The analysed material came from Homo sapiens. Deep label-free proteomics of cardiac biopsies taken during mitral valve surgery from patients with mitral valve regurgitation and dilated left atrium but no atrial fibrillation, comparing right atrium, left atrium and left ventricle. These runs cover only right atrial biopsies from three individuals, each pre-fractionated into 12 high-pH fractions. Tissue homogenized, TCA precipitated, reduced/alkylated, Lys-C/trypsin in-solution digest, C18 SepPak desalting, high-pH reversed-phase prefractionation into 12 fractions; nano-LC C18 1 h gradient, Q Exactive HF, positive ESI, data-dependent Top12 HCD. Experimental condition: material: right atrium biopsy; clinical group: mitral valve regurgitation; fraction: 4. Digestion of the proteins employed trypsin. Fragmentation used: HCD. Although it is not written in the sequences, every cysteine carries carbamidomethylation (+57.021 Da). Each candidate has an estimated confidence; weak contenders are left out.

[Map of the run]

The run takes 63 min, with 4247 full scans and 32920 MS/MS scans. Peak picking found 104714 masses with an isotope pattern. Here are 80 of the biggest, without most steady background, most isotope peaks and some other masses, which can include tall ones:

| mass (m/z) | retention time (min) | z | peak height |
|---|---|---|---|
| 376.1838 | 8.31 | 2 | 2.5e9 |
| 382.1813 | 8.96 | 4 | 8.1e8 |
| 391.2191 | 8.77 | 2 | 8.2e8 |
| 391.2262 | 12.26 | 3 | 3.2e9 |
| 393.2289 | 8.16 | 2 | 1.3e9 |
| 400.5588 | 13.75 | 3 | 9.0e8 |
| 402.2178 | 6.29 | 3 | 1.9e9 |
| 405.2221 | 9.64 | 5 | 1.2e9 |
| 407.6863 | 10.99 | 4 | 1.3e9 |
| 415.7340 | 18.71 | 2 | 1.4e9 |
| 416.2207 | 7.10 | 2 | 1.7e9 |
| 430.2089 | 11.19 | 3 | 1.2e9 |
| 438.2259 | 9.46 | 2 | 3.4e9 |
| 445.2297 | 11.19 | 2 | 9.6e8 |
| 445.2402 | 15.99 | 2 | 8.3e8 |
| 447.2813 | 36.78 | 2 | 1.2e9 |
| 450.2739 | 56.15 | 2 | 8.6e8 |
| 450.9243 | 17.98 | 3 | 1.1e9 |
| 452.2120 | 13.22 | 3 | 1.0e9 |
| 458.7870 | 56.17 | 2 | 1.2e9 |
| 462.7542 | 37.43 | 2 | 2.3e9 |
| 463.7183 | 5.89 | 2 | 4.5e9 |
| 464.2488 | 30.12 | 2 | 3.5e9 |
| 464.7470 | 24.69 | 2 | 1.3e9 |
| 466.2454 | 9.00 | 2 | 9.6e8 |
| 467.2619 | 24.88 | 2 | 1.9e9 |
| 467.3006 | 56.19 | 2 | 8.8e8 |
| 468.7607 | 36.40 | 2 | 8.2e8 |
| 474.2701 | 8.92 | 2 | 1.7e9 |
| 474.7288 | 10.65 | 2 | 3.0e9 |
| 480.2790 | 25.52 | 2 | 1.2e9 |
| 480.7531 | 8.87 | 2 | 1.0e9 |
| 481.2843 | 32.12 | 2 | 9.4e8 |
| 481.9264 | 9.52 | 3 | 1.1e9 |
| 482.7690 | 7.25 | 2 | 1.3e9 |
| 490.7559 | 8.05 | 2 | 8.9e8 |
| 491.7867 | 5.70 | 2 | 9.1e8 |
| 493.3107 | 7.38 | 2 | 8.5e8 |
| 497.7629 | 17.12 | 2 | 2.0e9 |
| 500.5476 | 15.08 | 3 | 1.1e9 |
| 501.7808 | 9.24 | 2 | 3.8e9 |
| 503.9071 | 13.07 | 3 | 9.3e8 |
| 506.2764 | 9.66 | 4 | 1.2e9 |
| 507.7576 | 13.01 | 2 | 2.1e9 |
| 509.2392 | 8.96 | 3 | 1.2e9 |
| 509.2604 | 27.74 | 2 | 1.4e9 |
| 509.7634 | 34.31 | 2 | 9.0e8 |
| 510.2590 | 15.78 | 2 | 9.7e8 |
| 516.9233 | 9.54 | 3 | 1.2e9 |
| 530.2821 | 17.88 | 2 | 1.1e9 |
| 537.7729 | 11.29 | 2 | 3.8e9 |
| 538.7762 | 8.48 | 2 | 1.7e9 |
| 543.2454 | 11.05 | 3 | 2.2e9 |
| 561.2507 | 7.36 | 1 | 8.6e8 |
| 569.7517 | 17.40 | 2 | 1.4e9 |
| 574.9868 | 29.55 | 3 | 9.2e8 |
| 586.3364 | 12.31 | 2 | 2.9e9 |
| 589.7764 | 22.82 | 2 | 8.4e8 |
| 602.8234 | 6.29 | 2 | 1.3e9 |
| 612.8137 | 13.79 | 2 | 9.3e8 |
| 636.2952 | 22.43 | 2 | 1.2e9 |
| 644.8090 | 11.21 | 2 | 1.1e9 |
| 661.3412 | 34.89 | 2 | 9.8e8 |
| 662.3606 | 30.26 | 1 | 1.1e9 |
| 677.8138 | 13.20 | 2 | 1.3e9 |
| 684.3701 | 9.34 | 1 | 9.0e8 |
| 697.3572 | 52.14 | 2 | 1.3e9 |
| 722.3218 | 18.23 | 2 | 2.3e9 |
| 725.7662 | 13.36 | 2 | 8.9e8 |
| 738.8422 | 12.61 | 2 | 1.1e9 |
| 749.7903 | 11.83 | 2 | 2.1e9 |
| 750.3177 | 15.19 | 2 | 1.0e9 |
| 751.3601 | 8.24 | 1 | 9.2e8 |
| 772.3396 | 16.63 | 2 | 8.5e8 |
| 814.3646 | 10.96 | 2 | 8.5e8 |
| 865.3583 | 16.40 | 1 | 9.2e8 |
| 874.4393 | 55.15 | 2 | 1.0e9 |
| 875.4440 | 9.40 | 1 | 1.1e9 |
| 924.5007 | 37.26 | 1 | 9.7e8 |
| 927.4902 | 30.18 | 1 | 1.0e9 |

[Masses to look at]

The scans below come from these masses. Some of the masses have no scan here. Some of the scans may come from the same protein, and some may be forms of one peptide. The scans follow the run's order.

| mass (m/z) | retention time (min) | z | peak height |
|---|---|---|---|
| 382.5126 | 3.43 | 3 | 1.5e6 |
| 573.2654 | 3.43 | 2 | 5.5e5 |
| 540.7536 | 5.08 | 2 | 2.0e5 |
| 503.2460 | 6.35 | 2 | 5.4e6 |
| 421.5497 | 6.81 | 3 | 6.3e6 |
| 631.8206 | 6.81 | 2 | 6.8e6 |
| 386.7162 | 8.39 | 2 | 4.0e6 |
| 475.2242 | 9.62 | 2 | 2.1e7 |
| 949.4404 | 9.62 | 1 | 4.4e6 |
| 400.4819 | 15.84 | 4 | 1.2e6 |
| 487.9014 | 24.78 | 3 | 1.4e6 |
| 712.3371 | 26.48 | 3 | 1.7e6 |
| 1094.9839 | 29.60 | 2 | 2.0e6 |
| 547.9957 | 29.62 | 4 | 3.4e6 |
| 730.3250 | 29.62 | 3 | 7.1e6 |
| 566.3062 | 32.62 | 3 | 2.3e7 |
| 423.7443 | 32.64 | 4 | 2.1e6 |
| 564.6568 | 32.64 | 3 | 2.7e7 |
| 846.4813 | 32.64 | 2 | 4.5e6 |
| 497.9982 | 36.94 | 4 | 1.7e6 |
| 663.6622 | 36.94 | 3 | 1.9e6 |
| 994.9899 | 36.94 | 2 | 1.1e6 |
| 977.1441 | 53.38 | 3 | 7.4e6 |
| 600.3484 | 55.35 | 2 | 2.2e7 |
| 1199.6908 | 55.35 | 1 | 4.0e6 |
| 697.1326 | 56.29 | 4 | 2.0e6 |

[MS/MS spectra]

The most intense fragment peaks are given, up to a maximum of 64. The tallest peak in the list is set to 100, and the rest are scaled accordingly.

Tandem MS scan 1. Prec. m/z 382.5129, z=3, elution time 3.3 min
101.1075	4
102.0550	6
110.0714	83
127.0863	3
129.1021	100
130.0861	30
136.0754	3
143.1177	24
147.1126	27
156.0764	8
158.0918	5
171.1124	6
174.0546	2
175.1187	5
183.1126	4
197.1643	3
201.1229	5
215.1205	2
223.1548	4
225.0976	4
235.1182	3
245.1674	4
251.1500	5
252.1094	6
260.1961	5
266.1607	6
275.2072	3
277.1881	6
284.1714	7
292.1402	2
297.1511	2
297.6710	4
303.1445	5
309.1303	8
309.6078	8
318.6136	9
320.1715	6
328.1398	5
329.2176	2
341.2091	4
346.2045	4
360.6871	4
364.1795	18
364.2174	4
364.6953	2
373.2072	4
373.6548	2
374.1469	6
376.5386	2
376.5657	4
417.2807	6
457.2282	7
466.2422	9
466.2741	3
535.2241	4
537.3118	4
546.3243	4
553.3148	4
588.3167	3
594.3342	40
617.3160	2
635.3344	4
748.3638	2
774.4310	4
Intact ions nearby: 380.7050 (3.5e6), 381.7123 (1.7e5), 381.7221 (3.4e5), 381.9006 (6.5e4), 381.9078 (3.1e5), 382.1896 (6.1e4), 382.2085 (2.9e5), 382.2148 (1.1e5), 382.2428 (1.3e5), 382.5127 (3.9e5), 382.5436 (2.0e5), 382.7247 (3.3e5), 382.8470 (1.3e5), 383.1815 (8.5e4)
Potential peptides:
1) HNGPEHW[Trp->Kynurenin]HK (high)
From: Carbonic anhydrase 2 (CA2, P00918)
Peak identities:
y1	147.1126
y2	284.1714
b2	252.1094
b3	309.1303
b5	535.2241
y1-H2O	129.1021
y1-NH3	130.0861
y2-H2O	266.1607
imm. K	101.1075
imm. E	102.0550
imm. H	110.0714

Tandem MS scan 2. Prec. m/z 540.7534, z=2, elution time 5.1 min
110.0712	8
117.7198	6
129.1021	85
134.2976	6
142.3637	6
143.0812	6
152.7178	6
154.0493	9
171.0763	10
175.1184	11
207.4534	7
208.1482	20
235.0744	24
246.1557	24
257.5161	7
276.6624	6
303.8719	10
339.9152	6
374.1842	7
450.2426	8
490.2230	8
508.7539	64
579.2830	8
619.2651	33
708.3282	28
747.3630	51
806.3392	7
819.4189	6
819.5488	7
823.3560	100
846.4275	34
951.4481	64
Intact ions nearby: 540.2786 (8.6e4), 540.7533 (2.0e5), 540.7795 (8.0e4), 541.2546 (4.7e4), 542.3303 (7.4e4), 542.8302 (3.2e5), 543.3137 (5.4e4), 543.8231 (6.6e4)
Potential peptides:
1) SM[Oxidation]VKEDEAR (very high)
From: ADP-ribosylation factor-binding protein GGA3 (GGA3, Q9NZ52)
Peak identities:
y1	175.1184
y2	246.1557
y4	490.2230
y5	619.2651
y6	747.3630
y6++	374.1842
y7	846.4275
b2	235.0744
b2-CH4SO	171.0763
p-CH4SO++	508.7539
Likely co-fragmented peptide: KKDEEFQR (2+), giving y3 450.2426, y4 579.2830, y5 708.3282, y6 823.3560, y7 951.4481

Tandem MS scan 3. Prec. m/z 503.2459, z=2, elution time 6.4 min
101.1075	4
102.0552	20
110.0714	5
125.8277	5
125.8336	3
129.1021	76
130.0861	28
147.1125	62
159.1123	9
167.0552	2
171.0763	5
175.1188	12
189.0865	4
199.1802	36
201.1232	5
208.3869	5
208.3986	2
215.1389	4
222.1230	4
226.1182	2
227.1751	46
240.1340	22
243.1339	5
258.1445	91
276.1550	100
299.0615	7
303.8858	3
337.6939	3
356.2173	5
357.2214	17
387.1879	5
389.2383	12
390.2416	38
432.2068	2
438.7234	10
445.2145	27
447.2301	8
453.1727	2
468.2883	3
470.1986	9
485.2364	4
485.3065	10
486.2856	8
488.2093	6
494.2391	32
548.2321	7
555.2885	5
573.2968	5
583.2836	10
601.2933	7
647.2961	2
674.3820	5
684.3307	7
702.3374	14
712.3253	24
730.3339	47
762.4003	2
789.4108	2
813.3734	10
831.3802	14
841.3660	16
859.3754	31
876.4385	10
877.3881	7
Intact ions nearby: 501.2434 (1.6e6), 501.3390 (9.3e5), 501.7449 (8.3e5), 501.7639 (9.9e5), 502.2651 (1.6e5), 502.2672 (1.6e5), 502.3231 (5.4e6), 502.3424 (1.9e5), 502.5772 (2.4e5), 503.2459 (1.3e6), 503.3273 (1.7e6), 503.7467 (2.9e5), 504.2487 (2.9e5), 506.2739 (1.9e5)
Potential peptides:
1) ESDRLEEK (very high)
From: LIM and calponin homology domains-containing protein 1 (LIMCH1, Q9UPQ0)
Peak identities:
y1	147.1125
y2	276.1550
y5	674.3820
y5++	337.6939
y6	789.4108
y7	876.4385
y7++	438.7234
b4	488.2093
b5	601.2933
b6	730.3339
b7	859.3754
y1-H2O	129.1021
y1-NH3	130.0861
y2-H2O	258.1445
y3-H2O	387.1879
b4-H2O	470.1986
b5-H2O	583.2836
b6-H2O	712.3253
b7-H2O	841.3660
a1	102.0552
a2	189.0865
a5	573.2968
a6	702.3374
a7	831.3802
p-H2O++	494.2391
int. LE-CO	215.1389
int. LE	243.1339
imm. K	101.1075

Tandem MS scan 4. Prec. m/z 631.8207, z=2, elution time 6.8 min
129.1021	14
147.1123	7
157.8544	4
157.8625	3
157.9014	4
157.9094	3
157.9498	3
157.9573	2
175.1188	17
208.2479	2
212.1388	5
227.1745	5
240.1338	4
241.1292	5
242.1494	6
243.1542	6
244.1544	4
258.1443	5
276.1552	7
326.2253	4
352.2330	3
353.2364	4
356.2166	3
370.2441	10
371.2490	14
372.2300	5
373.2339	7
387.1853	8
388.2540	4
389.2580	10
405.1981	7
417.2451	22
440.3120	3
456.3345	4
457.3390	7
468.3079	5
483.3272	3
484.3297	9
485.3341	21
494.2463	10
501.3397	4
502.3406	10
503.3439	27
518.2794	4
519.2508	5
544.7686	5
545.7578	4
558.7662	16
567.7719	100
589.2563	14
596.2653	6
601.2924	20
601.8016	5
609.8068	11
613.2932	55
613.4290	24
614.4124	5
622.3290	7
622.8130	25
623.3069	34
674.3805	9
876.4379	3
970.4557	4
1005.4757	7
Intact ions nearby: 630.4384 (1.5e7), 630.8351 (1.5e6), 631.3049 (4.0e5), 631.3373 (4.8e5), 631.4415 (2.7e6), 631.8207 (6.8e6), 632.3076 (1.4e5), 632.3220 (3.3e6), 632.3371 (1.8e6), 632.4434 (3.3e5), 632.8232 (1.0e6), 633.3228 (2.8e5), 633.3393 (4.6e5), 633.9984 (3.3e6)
Relative to scan 3, the neutral mass is about 257.15 Da heavier. The peaks in common include that scan's y1, y2, y5 and y7.
Potential peptides:
1) TRESDRLEEK (very high)
From: LIM and calponin homology domains-containing protein 1 (LIMCH1, Q9UPQ0)
Peak identities:
y1	147.1123
y2	276.1552
y3	405.1981
y4	518.2794
y5	674.3805
y7	876.4379
y8	1005.4757
b5	589.2563
b8++	494.2463
b9++	558.7662
y1-H2O	129.1021
y2-H2O	258.1443
y3-H2O	387.1853
b2-NH3	241.1292
b8-NH3	970.4557
p-H2O++	622.8130
p-NH3++	623.3069

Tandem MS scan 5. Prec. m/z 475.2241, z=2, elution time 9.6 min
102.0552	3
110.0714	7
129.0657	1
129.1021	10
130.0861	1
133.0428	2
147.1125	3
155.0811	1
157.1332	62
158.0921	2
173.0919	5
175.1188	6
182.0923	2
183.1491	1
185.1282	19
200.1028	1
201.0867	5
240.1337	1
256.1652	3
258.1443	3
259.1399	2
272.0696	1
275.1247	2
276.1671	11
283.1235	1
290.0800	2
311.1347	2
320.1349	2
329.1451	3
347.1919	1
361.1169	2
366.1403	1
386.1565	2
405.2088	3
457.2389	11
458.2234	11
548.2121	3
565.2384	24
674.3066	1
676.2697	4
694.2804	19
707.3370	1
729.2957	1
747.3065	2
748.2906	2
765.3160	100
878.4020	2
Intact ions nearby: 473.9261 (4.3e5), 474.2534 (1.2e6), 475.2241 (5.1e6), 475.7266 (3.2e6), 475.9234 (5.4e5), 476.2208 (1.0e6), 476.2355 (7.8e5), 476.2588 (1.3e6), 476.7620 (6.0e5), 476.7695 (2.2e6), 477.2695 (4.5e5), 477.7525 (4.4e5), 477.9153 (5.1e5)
Potential peptides:
1) AIAECETR (very high)
From: NAD-dependent protein deacylase sirtuin-5, mitochondrial (SIRT5, Q9NXA8)
Peak identities:
y1	175.1188
y2	276.1671
y3	405.2088
y4	565.2384
y4++	283.1235
y5	694.2804
y6	765.3160
y7	878.4020
b2	185.1282
b3	256.1652
y1-NH3	158.0921
y2-NH3	259.1399
y4-NH3	548.2121
y5-H2O	676.2697
y6-H2O	747.3065
y6-NH3	748.2906
a2	157.1332
int. AE-CO	173.0919
int. AE	201.0867
int. EC-H2O	272.0696
int. EC	290.0800
int. AEC	361.1169
imm. E	102.0552
imm. C(cam)	133.0428

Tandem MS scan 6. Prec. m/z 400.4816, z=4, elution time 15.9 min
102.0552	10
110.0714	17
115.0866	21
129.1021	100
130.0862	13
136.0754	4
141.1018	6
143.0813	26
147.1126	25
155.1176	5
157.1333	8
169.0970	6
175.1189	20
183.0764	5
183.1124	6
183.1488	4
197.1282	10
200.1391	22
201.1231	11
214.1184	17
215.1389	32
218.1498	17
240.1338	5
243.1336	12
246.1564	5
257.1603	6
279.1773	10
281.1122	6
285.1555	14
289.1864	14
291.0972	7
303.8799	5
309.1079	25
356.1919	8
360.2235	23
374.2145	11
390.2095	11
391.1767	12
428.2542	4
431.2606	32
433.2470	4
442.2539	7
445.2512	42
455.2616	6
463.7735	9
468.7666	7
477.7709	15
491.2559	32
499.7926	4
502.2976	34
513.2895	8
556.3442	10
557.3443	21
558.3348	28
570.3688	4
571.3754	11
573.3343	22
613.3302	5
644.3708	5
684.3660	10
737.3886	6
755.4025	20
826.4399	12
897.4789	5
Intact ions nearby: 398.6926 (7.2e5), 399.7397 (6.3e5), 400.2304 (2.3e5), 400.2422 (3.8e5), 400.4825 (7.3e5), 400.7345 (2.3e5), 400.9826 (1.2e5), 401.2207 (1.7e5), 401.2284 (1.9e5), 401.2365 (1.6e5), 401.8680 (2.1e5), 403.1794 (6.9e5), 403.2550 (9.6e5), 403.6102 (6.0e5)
Potential peptides:
1) KAPGTKGTAAAAAAAAAAK picked at isotope +1 (very high)
From: Large ribosomal subunit protein eL14 (RPL14, P50914)
Peak identities:
y1	147.1126
y2	218.1498
y3	289.1864
y4	360.2235
y5	431.2606
y6	502.2976
y7	573.3343
y8	644.3708
b2	200.1391
b5	455.2616
b10++	442.2539
b11++	477.7709
b12++	513.2895
y1-H2O	129.1021
y1-NH3	130.0862
y2-NH3	201.1231
b2-NH3	183.1124
b4-NH3++	169.0970
b10-H2O++	433.2470
b11-H2O++	468.7666
int. AAA	214.1184
int. AAAA	285.1555

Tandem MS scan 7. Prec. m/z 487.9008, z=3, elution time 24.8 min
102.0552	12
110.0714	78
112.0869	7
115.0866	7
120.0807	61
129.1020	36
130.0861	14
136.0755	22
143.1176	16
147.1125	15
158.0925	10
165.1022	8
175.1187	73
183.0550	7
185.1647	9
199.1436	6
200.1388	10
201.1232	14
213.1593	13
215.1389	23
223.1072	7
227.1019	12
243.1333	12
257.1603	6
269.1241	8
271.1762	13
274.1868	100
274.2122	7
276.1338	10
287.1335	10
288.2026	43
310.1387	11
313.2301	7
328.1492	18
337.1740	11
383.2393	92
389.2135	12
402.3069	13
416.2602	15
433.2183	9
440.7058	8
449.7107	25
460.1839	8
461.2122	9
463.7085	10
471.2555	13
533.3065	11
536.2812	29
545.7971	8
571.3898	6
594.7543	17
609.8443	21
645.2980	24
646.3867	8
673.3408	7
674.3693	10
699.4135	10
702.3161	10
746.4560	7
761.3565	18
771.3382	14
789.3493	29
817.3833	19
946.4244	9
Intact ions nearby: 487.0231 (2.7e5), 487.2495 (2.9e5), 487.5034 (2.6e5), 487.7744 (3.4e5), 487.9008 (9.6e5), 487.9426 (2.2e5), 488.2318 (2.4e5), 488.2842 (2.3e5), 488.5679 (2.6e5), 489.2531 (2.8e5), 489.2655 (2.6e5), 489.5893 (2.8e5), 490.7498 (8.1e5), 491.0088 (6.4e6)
Potential peptides:
1) FERPDGSHFDVR (very high)
From: Polymerase delta-interacting protein 2 (POLDIP2, Q9Y2S7)
Peak identities:
y1	175.1187
y2	274.1868
y3	389.2135
y4	536.2812
y5	673.3408
y5++	337.1740
b3	433.2183
b5	645.2980
b6	702.3161
b7	789.3493
b8++	463.7085
b10++	594.7543
y1-NH3	158.0925
y2-NH3	257.1603
b7-H2O	771.3382
a7	761.3565
imm. E	102.0552
imm. H	110.0714
imm. R-NH3	112.0869
imm. F	120.0807

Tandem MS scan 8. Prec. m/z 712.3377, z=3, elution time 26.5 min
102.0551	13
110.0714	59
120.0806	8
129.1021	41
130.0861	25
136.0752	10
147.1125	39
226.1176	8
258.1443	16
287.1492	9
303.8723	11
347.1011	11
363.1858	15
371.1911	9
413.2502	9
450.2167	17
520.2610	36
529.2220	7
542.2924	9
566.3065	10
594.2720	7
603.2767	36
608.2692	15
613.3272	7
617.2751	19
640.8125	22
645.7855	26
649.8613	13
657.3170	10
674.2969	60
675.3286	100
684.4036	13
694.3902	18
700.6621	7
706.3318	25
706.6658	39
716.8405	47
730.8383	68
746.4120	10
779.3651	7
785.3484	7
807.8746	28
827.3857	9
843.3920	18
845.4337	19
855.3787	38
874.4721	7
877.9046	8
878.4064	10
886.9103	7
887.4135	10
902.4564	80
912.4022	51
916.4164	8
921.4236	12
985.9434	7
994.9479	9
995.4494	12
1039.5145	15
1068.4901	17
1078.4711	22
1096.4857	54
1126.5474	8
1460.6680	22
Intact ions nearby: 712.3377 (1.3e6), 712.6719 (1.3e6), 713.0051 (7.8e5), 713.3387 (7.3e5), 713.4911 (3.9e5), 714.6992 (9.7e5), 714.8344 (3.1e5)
Potential peptides:
1) FRYVCEGPSHGGLPGASSEK (very high)
From: Nuclear factor NF-kappa-B p105 subunit (NFKB1, P19838)
Peak identities:
y1	147.1125
y3	363.1858
y4	450.2167
y7	675.3286
y9	845.4337
y10	902.4564
y11	1039.5145
y11++	520.2610
y12	1126.5474
y14++	640.8125
y16++	785.3484
y18++	916.4164
b4	566.3065
b6	855.3787
b7	912.4022
b9	1096.4857
b10++	617.2751
b11++	645.7855
b12++	674.2969
b13	1460.6680
b13++	730.8383
b14++	779.3651
b15++	807.8746
b16++	843.3920
b17++	886.9103
b19++	994.9479
y1-H2O	129.1021
y1-NH3	130.0861
y2-H2O	258.1443
y7-H2O	657.3170
b2-NH3	287.1492
b9-H2O	1078.4711
b10-H2O++	608.2692
b17-H2O++	877.9046
b18-H2O++	921.4236
b19-H2O++	985.9434
a6	827.3857
a9	1068.4901
p-H2O+++	706.3318
p-NH3+++	706.6658
int. PGA	226.1176
int. CEG	347.1011
int. PGASSE	529.2220
imm. E	102.0551
imm. H	110.0714
imm. F	120.0806
imm. Y	136.0752
b17-H2O++ isotope	878.4064
b17++ isotope	887.4135
b19++ isotope	995.4494

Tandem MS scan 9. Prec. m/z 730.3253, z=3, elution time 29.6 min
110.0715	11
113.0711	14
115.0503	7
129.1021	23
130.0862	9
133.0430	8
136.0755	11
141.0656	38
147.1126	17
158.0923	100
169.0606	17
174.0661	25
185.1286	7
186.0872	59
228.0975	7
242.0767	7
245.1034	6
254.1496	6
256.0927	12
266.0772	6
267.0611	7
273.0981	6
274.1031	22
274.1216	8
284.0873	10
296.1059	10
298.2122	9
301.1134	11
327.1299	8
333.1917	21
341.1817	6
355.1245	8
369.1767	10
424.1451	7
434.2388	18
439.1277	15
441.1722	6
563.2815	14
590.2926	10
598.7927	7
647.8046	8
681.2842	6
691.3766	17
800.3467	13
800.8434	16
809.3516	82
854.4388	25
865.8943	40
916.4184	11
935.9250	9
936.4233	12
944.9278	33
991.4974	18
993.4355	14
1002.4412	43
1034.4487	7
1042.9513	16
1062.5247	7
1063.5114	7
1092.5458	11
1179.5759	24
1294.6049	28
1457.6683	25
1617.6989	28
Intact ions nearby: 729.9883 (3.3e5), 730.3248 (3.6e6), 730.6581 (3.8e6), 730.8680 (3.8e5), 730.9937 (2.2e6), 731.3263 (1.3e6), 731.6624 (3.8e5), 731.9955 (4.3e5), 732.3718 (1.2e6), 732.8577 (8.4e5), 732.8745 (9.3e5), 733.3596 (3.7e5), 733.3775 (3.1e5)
Potential peptides:
1) NADGTICYDSTHYKETWK (very high)
From: Aldo-keto reductase family 1 member A1 (AKR1A1, P14550)
Peak identities:
y1	147.1126
y2	333.1917
y3	434.2388
y4	563.2815
y5	691.3766
y6	854.4388
y7	991.4974
y8	1092.5458
y9	1179.5759
y9++	590.2926
y10	1294.6049
y10++	647.8046
y11	1457.6683
y12	1617.6989
y12++	809.3516
y13++	865.8943
y14++	916.4184
y15++	944.9278
y16++	1002.4412
b2	186.0872
b3	301.1134
y1-H2O	129.1021
y1-NH3	130.0862
y12-H2O++	800.3467
y12-NH3++	800.8434
y15-H2O++	935.9250
y15-NH3++	936.4233
y16-H2O++	993.4355
b2-NH3	169.0606
b3-NH3	284.0873
b5-H2O	441.1722
a2	158.0923
int. DGT-H2O	256.0927
int. DGT	274.1031
int. IC	274.1216
int. CYD	439.1277
imm. H	110.0715
imm. C(cam)	133.0430
imm. Y	136.0755

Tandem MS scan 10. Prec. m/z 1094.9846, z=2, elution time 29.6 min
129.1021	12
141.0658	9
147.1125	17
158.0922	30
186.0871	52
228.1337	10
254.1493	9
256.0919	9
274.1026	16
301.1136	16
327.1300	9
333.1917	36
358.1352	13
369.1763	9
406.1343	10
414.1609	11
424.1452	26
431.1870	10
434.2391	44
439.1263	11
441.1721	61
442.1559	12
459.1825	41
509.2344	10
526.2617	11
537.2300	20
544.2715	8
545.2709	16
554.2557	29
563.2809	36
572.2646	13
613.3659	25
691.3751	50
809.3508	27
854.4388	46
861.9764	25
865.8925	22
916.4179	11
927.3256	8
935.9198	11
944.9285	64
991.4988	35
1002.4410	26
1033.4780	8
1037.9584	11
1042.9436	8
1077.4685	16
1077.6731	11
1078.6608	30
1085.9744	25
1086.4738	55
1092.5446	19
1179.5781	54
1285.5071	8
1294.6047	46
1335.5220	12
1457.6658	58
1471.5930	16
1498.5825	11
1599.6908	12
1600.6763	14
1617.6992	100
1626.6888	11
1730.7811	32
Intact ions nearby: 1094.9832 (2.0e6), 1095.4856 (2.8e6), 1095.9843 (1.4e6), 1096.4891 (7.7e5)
The same neutral mass as scan 9, at another charge and at about the same time. Shared peaks include that scan's y10, y11, y12, y12++, y13++, y14++, y15++ and y16++.
Potential peptides:
1) NADGTICYDSTHYKETWK (very high)
From: Aldo-keto reductase family 1 member A1 (AKR1A1, P14550)
Peak identities:
y1	147.1125
y2	333.1917
y3	434.2391
y4	563.2809
y5	691.3751
y6	854.4388
y7	991.4988
y8	1092.5446
y9	1179.5781
y10	1294.6047
y11	1457.6658
y12	1617.6992
y12++	809.3508
y13	1730.7811
y13++	865.8925
y14++	916.4179
y15++	944.9285
y16++	1002.4410
y17++	1037.9584
b2	186.0871
b3	301.1136
b4	358.1352
b5	459.1825
b6	572.2646
b12	1335.5220
b13	1498.5825
b14	1626.6888
y1-H2O	129.1021
y4-H2O	545.2709
y12-H2O	1599.6908
y12-NH3	1600.6763
y15-H2O++	935.9198
b5-H2O	441.1721
b5-NH3	442.1559
b6-H2O	554.2557
a2	158.0922
a5	431.1870
a6	544.2715
p-H2O++	1085.9744
p-NH3++	1086.4738
int. DGT-H2O	256.0919
int. DGT	274.1026
int. CYD	439.1263

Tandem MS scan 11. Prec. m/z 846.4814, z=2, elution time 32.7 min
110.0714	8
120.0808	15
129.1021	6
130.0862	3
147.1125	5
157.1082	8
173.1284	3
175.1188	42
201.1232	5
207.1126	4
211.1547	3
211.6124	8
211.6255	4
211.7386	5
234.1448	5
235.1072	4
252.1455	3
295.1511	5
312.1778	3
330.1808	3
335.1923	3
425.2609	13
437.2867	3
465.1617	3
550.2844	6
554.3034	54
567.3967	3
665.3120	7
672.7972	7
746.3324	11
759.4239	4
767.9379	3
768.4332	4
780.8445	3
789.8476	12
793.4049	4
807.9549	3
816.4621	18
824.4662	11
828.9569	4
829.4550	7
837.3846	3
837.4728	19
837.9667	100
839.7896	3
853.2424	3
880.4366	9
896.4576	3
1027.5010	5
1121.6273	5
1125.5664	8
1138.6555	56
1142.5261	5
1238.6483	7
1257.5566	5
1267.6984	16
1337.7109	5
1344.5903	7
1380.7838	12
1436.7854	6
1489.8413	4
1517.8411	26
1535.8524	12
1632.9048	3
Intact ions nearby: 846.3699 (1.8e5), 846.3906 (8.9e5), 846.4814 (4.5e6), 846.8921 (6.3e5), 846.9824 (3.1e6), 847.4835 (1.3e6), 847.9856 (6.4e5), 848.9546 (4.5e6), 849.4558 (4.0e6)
Potential peptides:
1) RVVVITQNIDELHR (very high)
From: NAD-dependent protein deacylase sirtuin-5, mitochondrial (SIRT5, Q9NXA8)
Peak identities:
y1	175.1188
y2	312.1778
y3	425.2609
y4	554.3034
y7	896.4576
y9	1125.5664
y10	1238.6483
y11	1337.7109
y12	1436.7854
y13	1535.8524
y13++	768.4332
b5	567.3967
b10	1138.6555
b11	1267.6984
b12	1380.7838
b13	1517.8411
b13++	759.4239
y1-H2O	157.1082
y2-NH3	295.1511
b4-NH3	437.2867
b10-NH3	1121.6273
a13	1489.8413
p-H2O++	837.4728
p-NH3++	837.9667
imm. H	110.0714

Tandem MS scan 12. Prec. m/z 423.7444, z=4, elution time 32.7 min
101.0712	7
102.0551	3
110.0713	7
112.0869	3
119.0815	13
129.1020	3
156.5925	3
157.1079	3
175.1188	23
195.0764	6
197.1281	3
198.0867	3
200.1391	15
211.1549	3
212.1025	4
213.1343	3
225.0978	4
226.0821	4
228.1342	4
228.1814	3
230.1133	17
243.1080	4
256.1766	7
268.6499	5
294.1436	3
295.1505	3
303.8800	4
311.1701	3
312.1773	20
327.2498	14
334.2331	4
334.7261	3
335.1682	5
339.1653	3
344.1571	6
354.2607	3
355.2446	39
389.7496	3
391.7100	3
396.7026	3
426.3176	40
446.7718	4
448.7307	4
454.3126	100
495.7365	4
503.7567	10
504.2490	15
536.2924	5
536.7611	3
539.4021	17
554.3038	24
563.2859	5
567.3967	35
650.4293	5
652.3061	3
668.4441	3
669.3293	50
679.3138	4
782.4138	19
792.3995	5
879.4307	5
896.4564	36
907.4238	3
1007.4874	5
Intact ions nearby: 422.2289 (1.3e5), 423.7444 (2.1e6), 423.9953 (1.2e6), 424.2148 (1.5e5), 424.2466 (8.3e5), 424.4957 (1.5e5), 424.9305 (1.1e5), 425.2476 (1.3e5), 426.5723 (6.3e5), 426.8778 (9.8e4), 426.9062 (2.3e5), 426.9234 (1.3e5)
Same neutral mass as scan 11, at another charge and at about the same time. The peaks in common include scan 11's b5, y1, y2, y4 and y7.
Potential peptides:
1) RVVVITQNIDELHR (very high)
From: NAD-dependent protein deacylase sirtuin-5, mitochondrial (SIRT5, Q9NXA8)
Peak identities:
y1	175.1188
y2	312.1773
y2++	156.5925
y3++	213.1343
y4	554.3038
y5	669.3293
y5++	335.1682
y6	782.4138
y6++	391.7100
y7	896.4564
y7++	448.7307
y9++	563.2859
b2	256.1766
b3	355.2446
b4	454.3126
b5	567.3967
b6	668.4441
b6++	334.7261
y1-H2O	157.1079
y2-NH3	295.1505
y4-H2O	536.2924
y4-H2O++	268.6499
y5-NH3	652.3061
y7-NH3	879.4307
y8-NH3	1007.4874
y8-H2O++	503.7567
y8-NH3++	504.2490
b6-H2O	650.4293
b7-H2O++	389.7496
b8-H2O++	446.7718
a2	228.1814
a3	327.2498
a4	426.3176
a5	539.4021
int. NI-CO	200.1391
int. TQ-H2O	212.1025
int. NI	228.1342
int. TQ	230.1133
int. QN	243.1080
int. TQN	344.1571
imm. Q	101.0712
imm. E	102.0551
imm. H	110.0713
imm. R-NH3	112.0869

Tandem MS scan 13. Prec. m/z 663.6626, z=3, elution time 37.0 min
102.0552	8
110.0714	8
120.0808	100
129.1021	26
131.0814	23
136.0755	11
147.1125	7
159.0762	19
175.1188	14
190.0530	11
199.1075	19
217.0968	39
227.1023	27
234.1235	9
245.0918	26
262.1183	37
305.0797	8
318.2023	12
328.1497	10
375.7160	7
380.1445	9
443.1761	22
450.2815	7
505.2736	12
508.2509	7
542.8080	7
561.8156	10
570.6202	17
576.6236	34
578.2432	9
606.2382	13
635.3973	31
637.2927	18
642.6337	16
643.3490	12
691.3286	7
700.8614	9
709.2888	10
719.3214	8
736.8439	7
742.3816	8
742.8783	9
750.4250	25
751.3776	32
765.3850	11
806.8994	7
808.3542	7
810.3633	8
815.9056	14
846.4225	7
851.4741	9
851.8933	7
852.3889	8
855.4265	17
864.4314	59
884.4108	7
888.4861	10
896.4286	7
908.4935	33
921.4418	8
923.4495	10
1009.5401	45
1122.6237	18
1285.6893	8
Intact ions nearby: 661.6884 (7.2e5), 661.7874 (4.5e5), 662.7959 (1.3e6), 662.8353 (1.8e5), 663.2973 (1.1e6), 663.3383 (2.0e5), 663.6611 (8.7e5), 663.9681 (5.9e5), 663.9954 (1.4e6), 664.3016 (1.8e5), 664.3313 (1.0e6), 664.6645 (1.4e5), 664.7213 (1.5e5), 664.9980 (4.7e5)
Potential peptides:
1) FNPETDYLTGTDGKKFR (very high)
From: Aconitate hydratase, mitochondrial (ACO2, Q99798)
Peak identities:
y1	175.1188
y3	450.2815
y5	635.3973
y5++	318.2023
y6	750.4250
y6++	375.7160
y7	851.4741
y8	908.4935
y9	1009.5401
y9++	505.2736
y10	1122.6237
y10++	561.8156
y11	1285.6893
y11++	643.3490
y12++	700.8614
y13++	751.3776
y14++	815.9056
y15++	864.4314
y15+++	576.6236
b2	262.1183
y13-H2O++	742.3816
y13-NH3++	742.8783
y14-H2O++	806.8994
y15-H2O++	855.4265
b2-NH3	245.0918
a2	234.1235
int. PE-CO	199.1075
int. PE	227.1023
int. PET	328.1497
int. TDY	380.1445
int. PETD	443.1761
int. PETDY	606.2382
int. PETDYL	719.3214
imm. E	102.0552
imm. F	120.0808
imm. Y	136.0755
Likely co-fragmented peptide: SAETEKEM[Oxidation]ATMKEEFGR (3+), giving b2 159.0762, y4 508.2509, y5 637.2927, y6 765.3850, y7 896.4286

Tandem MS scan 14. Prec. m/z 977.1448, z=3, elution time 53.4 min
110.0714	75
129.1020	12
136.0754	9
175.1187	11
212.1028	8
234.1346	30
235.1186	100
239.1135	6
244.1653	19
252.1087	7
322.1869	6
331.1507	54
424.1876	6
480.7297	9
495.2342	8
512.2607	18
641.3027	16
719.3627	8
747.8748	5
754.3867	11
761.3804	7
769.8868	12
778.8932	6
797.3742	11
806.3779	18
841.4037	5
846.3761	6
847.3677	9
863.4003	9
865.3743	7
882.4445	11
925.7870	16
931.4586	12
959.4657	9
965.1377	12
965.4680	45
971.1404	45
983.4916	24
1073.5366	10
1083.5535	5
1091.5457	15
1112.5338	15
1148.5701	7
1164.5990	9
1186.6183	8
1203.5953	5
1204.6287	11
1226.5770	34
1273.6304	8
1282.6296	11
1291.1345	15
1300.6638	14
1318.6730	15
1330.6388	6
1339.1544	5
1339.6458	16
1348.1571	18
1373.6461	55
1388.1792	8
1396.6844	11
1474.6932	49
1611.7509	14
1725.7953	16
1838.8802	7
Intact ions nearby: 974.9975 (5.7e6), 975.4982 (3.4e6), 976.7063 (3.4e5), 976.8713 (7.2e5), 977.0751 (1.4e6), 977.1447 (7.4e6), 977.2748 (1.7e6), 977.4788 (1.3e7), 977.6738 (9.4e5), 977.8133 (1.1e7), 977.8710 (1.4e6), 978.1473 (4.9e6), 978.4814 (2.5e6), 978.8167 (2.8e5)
Potential peptides:
1) HPNGTQETILLNHTFNETQIEW[Trp->Kynurenin]FR (high)
From: Aconitate hydratase, mitochondrial (ACO2, Q99798)
Peak identities:
y1	175.1187
y2	322.1869
y3	512.2607
y4	641.3027
y5	754.3867
y6	882.4445
y7	983.4916
y8	1112.5338
y9	1226.5770
y10	1373.6461
y11	1474.6932
y12	1611.7509
y12++	806.3779
y13	1725.7953
y13++	863.4003
y14	1838.8802
y17++	1083.5535
y21++	1291.1345
y22++	1348.1571
y23++	1396.6844
y23+++	931.4586
b2	235.1186
b8	865.3743
b10	1091.5457
b11	1204.6287
b12	1318.6730
b14++	778.8932
y3-NH3	495.2342
y12-H2O++	797.3742
y19-NH3++	1203.5953
y21-NH3++	1282.6296
y22-H2O++	1339.1544
y22-NH3++	1339.6458
y23-NH3++	1388.1792
b3-H2O	331.1507
b8-H2O	847.3677
b8-H2O++	424.1876
b9-H2O++	480.7297
b10-H2O	1073.5366
b11-H2O	1186.6183
b12-H2O	1300.6638
b13-H2O++	719.3627
b14-H2O++	769.8868
p-H2O+++	971.1404
int. PN	212.1028
int. HT	239.1135
int. NH	252.1087
imm. H	110.0714

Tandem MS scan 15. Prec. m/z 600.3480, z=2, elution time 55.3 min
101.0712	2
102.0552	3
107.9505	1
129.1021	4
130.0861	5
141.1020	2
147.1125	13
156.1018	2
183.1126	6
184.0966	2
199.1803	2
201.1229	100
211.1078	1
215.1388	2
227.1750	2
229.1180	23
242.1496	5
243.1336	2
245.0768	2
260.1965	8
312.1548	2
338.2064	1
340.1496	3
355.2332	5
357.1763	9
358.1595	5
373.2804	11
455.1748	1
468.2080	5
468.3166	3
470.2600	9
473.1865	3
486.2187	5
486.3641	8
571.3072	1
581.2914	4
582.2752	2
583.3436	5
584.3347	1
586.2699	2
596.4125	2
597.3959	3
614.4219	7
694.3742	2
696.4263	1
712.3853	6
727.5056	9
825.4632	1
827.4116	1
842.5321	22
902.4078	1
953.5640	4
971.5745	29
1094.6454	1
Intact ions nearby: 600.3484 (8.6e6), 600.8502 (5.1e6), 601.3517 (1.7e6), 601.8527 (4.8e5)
Potential peptides:
1) DLEDLQILIK (very high)
From: Aconitate hydratase, mitochondrial (ACO2, Q99798)
Peak identities:
y1	147.1125
y2	260.1965
y3	373.2804
y4	486.3641
y5	614.4219
y6	727.5056
y7	842.5321
y8	971.5745
b2	229.1180
b3	358.1595
b4	473.1865
b5	586.2699
b7	827.4116
y1-H2O	129.1021
y1-NH3	130.0861
y5-NH3	597.3959
y8-H2O	953.5640
b2-H2O	211.1078
b3-H2O	340.1496
b4-H2O	455.1748
a2	201.1229
int. IL-CO	199.1803
int. LE-CO	215.1388
int. IL	227.1750
int. LQ	242.1496
int. LE	243.1336
int. ED	245.0768
int. LQI	355.2332
int. DLQ	357.1763
int. LQIL	468.3166
int. DLQI	470.2600
int. EDLQ	486.2187
imm. Q	101.0712
imm. E	102.0552

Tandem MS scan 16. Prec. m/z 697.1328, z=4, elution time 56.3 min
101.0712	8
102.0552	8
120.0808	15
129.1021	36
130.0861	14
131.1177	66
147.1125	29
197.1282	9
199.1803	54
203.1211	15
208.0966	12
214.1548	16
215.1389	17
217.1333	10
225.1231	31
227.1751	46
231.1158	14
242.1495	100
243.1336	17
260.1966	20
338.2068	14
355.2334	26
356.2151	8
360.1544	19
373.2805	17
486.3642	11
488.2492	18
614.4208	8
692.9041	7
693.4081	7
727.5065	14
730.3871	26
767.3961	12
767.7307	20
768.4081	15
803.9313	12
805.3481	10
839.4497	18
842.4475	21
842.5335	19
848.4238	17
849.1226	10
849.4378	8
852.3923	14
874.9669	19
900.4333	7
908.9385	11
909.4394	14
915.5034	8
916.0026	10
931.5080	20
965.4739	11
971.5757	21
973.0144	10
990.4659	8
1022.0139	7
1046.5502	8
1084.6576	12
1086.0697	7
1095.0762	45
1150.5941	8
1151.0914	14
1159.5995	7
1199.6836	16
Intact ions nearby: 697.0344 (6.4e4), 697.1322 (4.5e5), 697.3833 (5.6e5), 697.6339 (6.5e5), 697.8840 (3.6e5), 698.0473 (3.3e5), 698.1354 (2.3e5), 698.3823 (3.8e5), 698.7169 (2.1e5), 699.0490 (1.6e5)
Against scan 15, the neutral mass is about 1585.82 Da heavier. Shared peaks include that scan's y1, y2, y3, y4, y5, y6, y7 and y8.
Potential peptides:
1) LQLLEPFDKW[Oxidation]DGKDLEDLQILIK (moderate)
From: Aconitate hydratase, mitochondrial (ACO2, Q99798), if the peptide is right
Peak identities:
y1	147.1125
y2	260.1966
y3	373.2805
y4	486.3642
y5	614.4208
y6	727.5065
y7	842.5335
y8	971.5757
y9	1084.6576
y10	1199.6836
y12++	692.9041
y15++	915.5034
y16++	973.0144
y17++	1046.5502
y18++	1095.0762
y18+++	730.3871
y19++	1159.5995
b2	242.1495
b3	355.2334
y1-H2O	129.1021
y1-NH3	130.0861
y14-H2O++	842.4475
y18-H2O++	1086.0697
y19-NH3++	1151.0914
b2-NH3	225.1231
b3-NH3	338.2068
a2	214.1548
int. LL-CO	199.1803
int. LE-CO	215.1389
int. LL	227.1751
int. LE	243.1336
int. LLE	356.2151
int. PFD	360.1544
int. PFDK	488.2492
int. PFDKW[Oxidation]D	805.3481
imm. Q	101.0712
imm. E	102.0552
imm. F	120.0808
y12++ isotope	693.4081
y15++ isotope	916.0026

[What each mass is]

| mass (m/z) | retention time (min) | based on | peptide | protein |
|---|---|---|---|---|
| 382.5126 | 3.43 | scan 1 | HNGPEHW[Trp->Kynurenin]HK | CA2 |
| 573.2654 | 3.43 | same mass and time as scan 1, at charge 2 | HNGPEHW[Trp->Kynurenin]HK | CA2 |
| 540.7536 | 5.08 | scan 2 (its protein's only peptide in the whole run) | SM[Oxidation]VKEDEAR | GGA3 (rests on one peptide) |
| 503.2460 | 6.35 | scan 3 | ESDRLEEK | LIMCH1 |
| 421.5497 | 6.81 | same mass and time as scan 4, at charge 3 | TRESDRLEEK | LIMCH1 |
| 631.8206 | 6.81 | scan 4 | TRESDRLEEK | LIMCH1 |
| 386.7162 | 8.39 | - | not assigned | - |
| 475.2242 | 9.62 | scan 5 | AIAECETR | SIRT5 |
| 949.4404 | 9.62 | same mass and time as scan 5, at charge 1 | AIAECETR | SIRT5 |
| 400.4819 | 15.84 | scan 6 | KAPGTKGTAAAAAAAAAAK picked at isotope +1 | RPL14 |
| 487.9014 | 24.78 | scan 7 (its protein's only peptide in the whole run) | FERPDGSHFDVR | POLDIP2 (rests on one peptide) |
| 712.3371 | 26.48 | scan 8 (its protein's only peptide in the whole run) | FRYVCEGPSHGGLPGASSEK | NFKB1 (rests on one peptide) |
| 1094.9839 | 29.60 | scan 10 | NADGTICYDSTHYKETWK | AKR1A1 |
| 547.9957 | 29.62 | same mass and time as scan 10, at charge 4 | NADGTICYDSTHYKETWK | AKR1A1 |
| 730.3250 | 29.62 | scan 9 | NADGTICYDSTHYKETWK | AKR1A1 |
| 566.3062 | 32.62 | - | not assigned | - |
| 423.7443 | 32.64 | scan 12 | RVVVITQNIDELHR | SIRT5 |
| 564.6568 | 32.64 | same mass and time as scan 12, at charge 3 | RVVVITQNIDELHR | SIRT5 |
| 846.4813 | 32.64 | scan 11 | RVVVITQNIDELHR | SIRT5 |
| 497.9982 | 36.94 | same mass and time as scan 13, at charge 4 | FNPETDYLTGTDGKKFR | ACO2 |
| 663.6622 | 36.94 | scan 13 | FNPETDYLTGTDGKKFR | ACO2 |
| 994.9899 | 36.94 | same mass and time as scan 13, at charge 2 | FNPETDYLTGTDGKKFR | ACO2 |
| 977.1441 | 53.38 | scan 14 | HPNGTQETILLNHTFNETQIEW[Trp->Kynurenin]FR | ACO2 |
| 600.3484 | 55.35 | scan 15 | DLEDLQILIK | ACO2 |
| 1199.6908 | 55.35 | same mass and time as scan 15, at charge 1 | DLEDLQILIK | ACO2 |
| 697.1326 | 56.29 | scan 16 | LQLLEPFDKW[Oxidation]DGKDLEDLQILIK (uncertain) | ACO2, if the peptide is right |

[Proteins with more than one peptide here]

- Scans 3 and 4: 2 peptides of LIM and calponin homology domains-containing protein 1 (LIMCH1, Q9UPQ0). These scans cover residues 887-896 of its 1083 residues.
- Scans 5, 11 and 12: 2 peptides of NAD-dependent protein deacylase sirtuin-5, mitochondrial (SIRT5, Q9NXA8). These scans cover residues 120-127 and 134-147 of its 310 residues.
- Scans 13, 14 and 15: 3 peptides of Aconitate hydratase, mitochondrial (ACO2, Q99798). These scans cover residues 507-523, 578-587 and 744-767 of its 780 residues. Scan 16 may belong here too.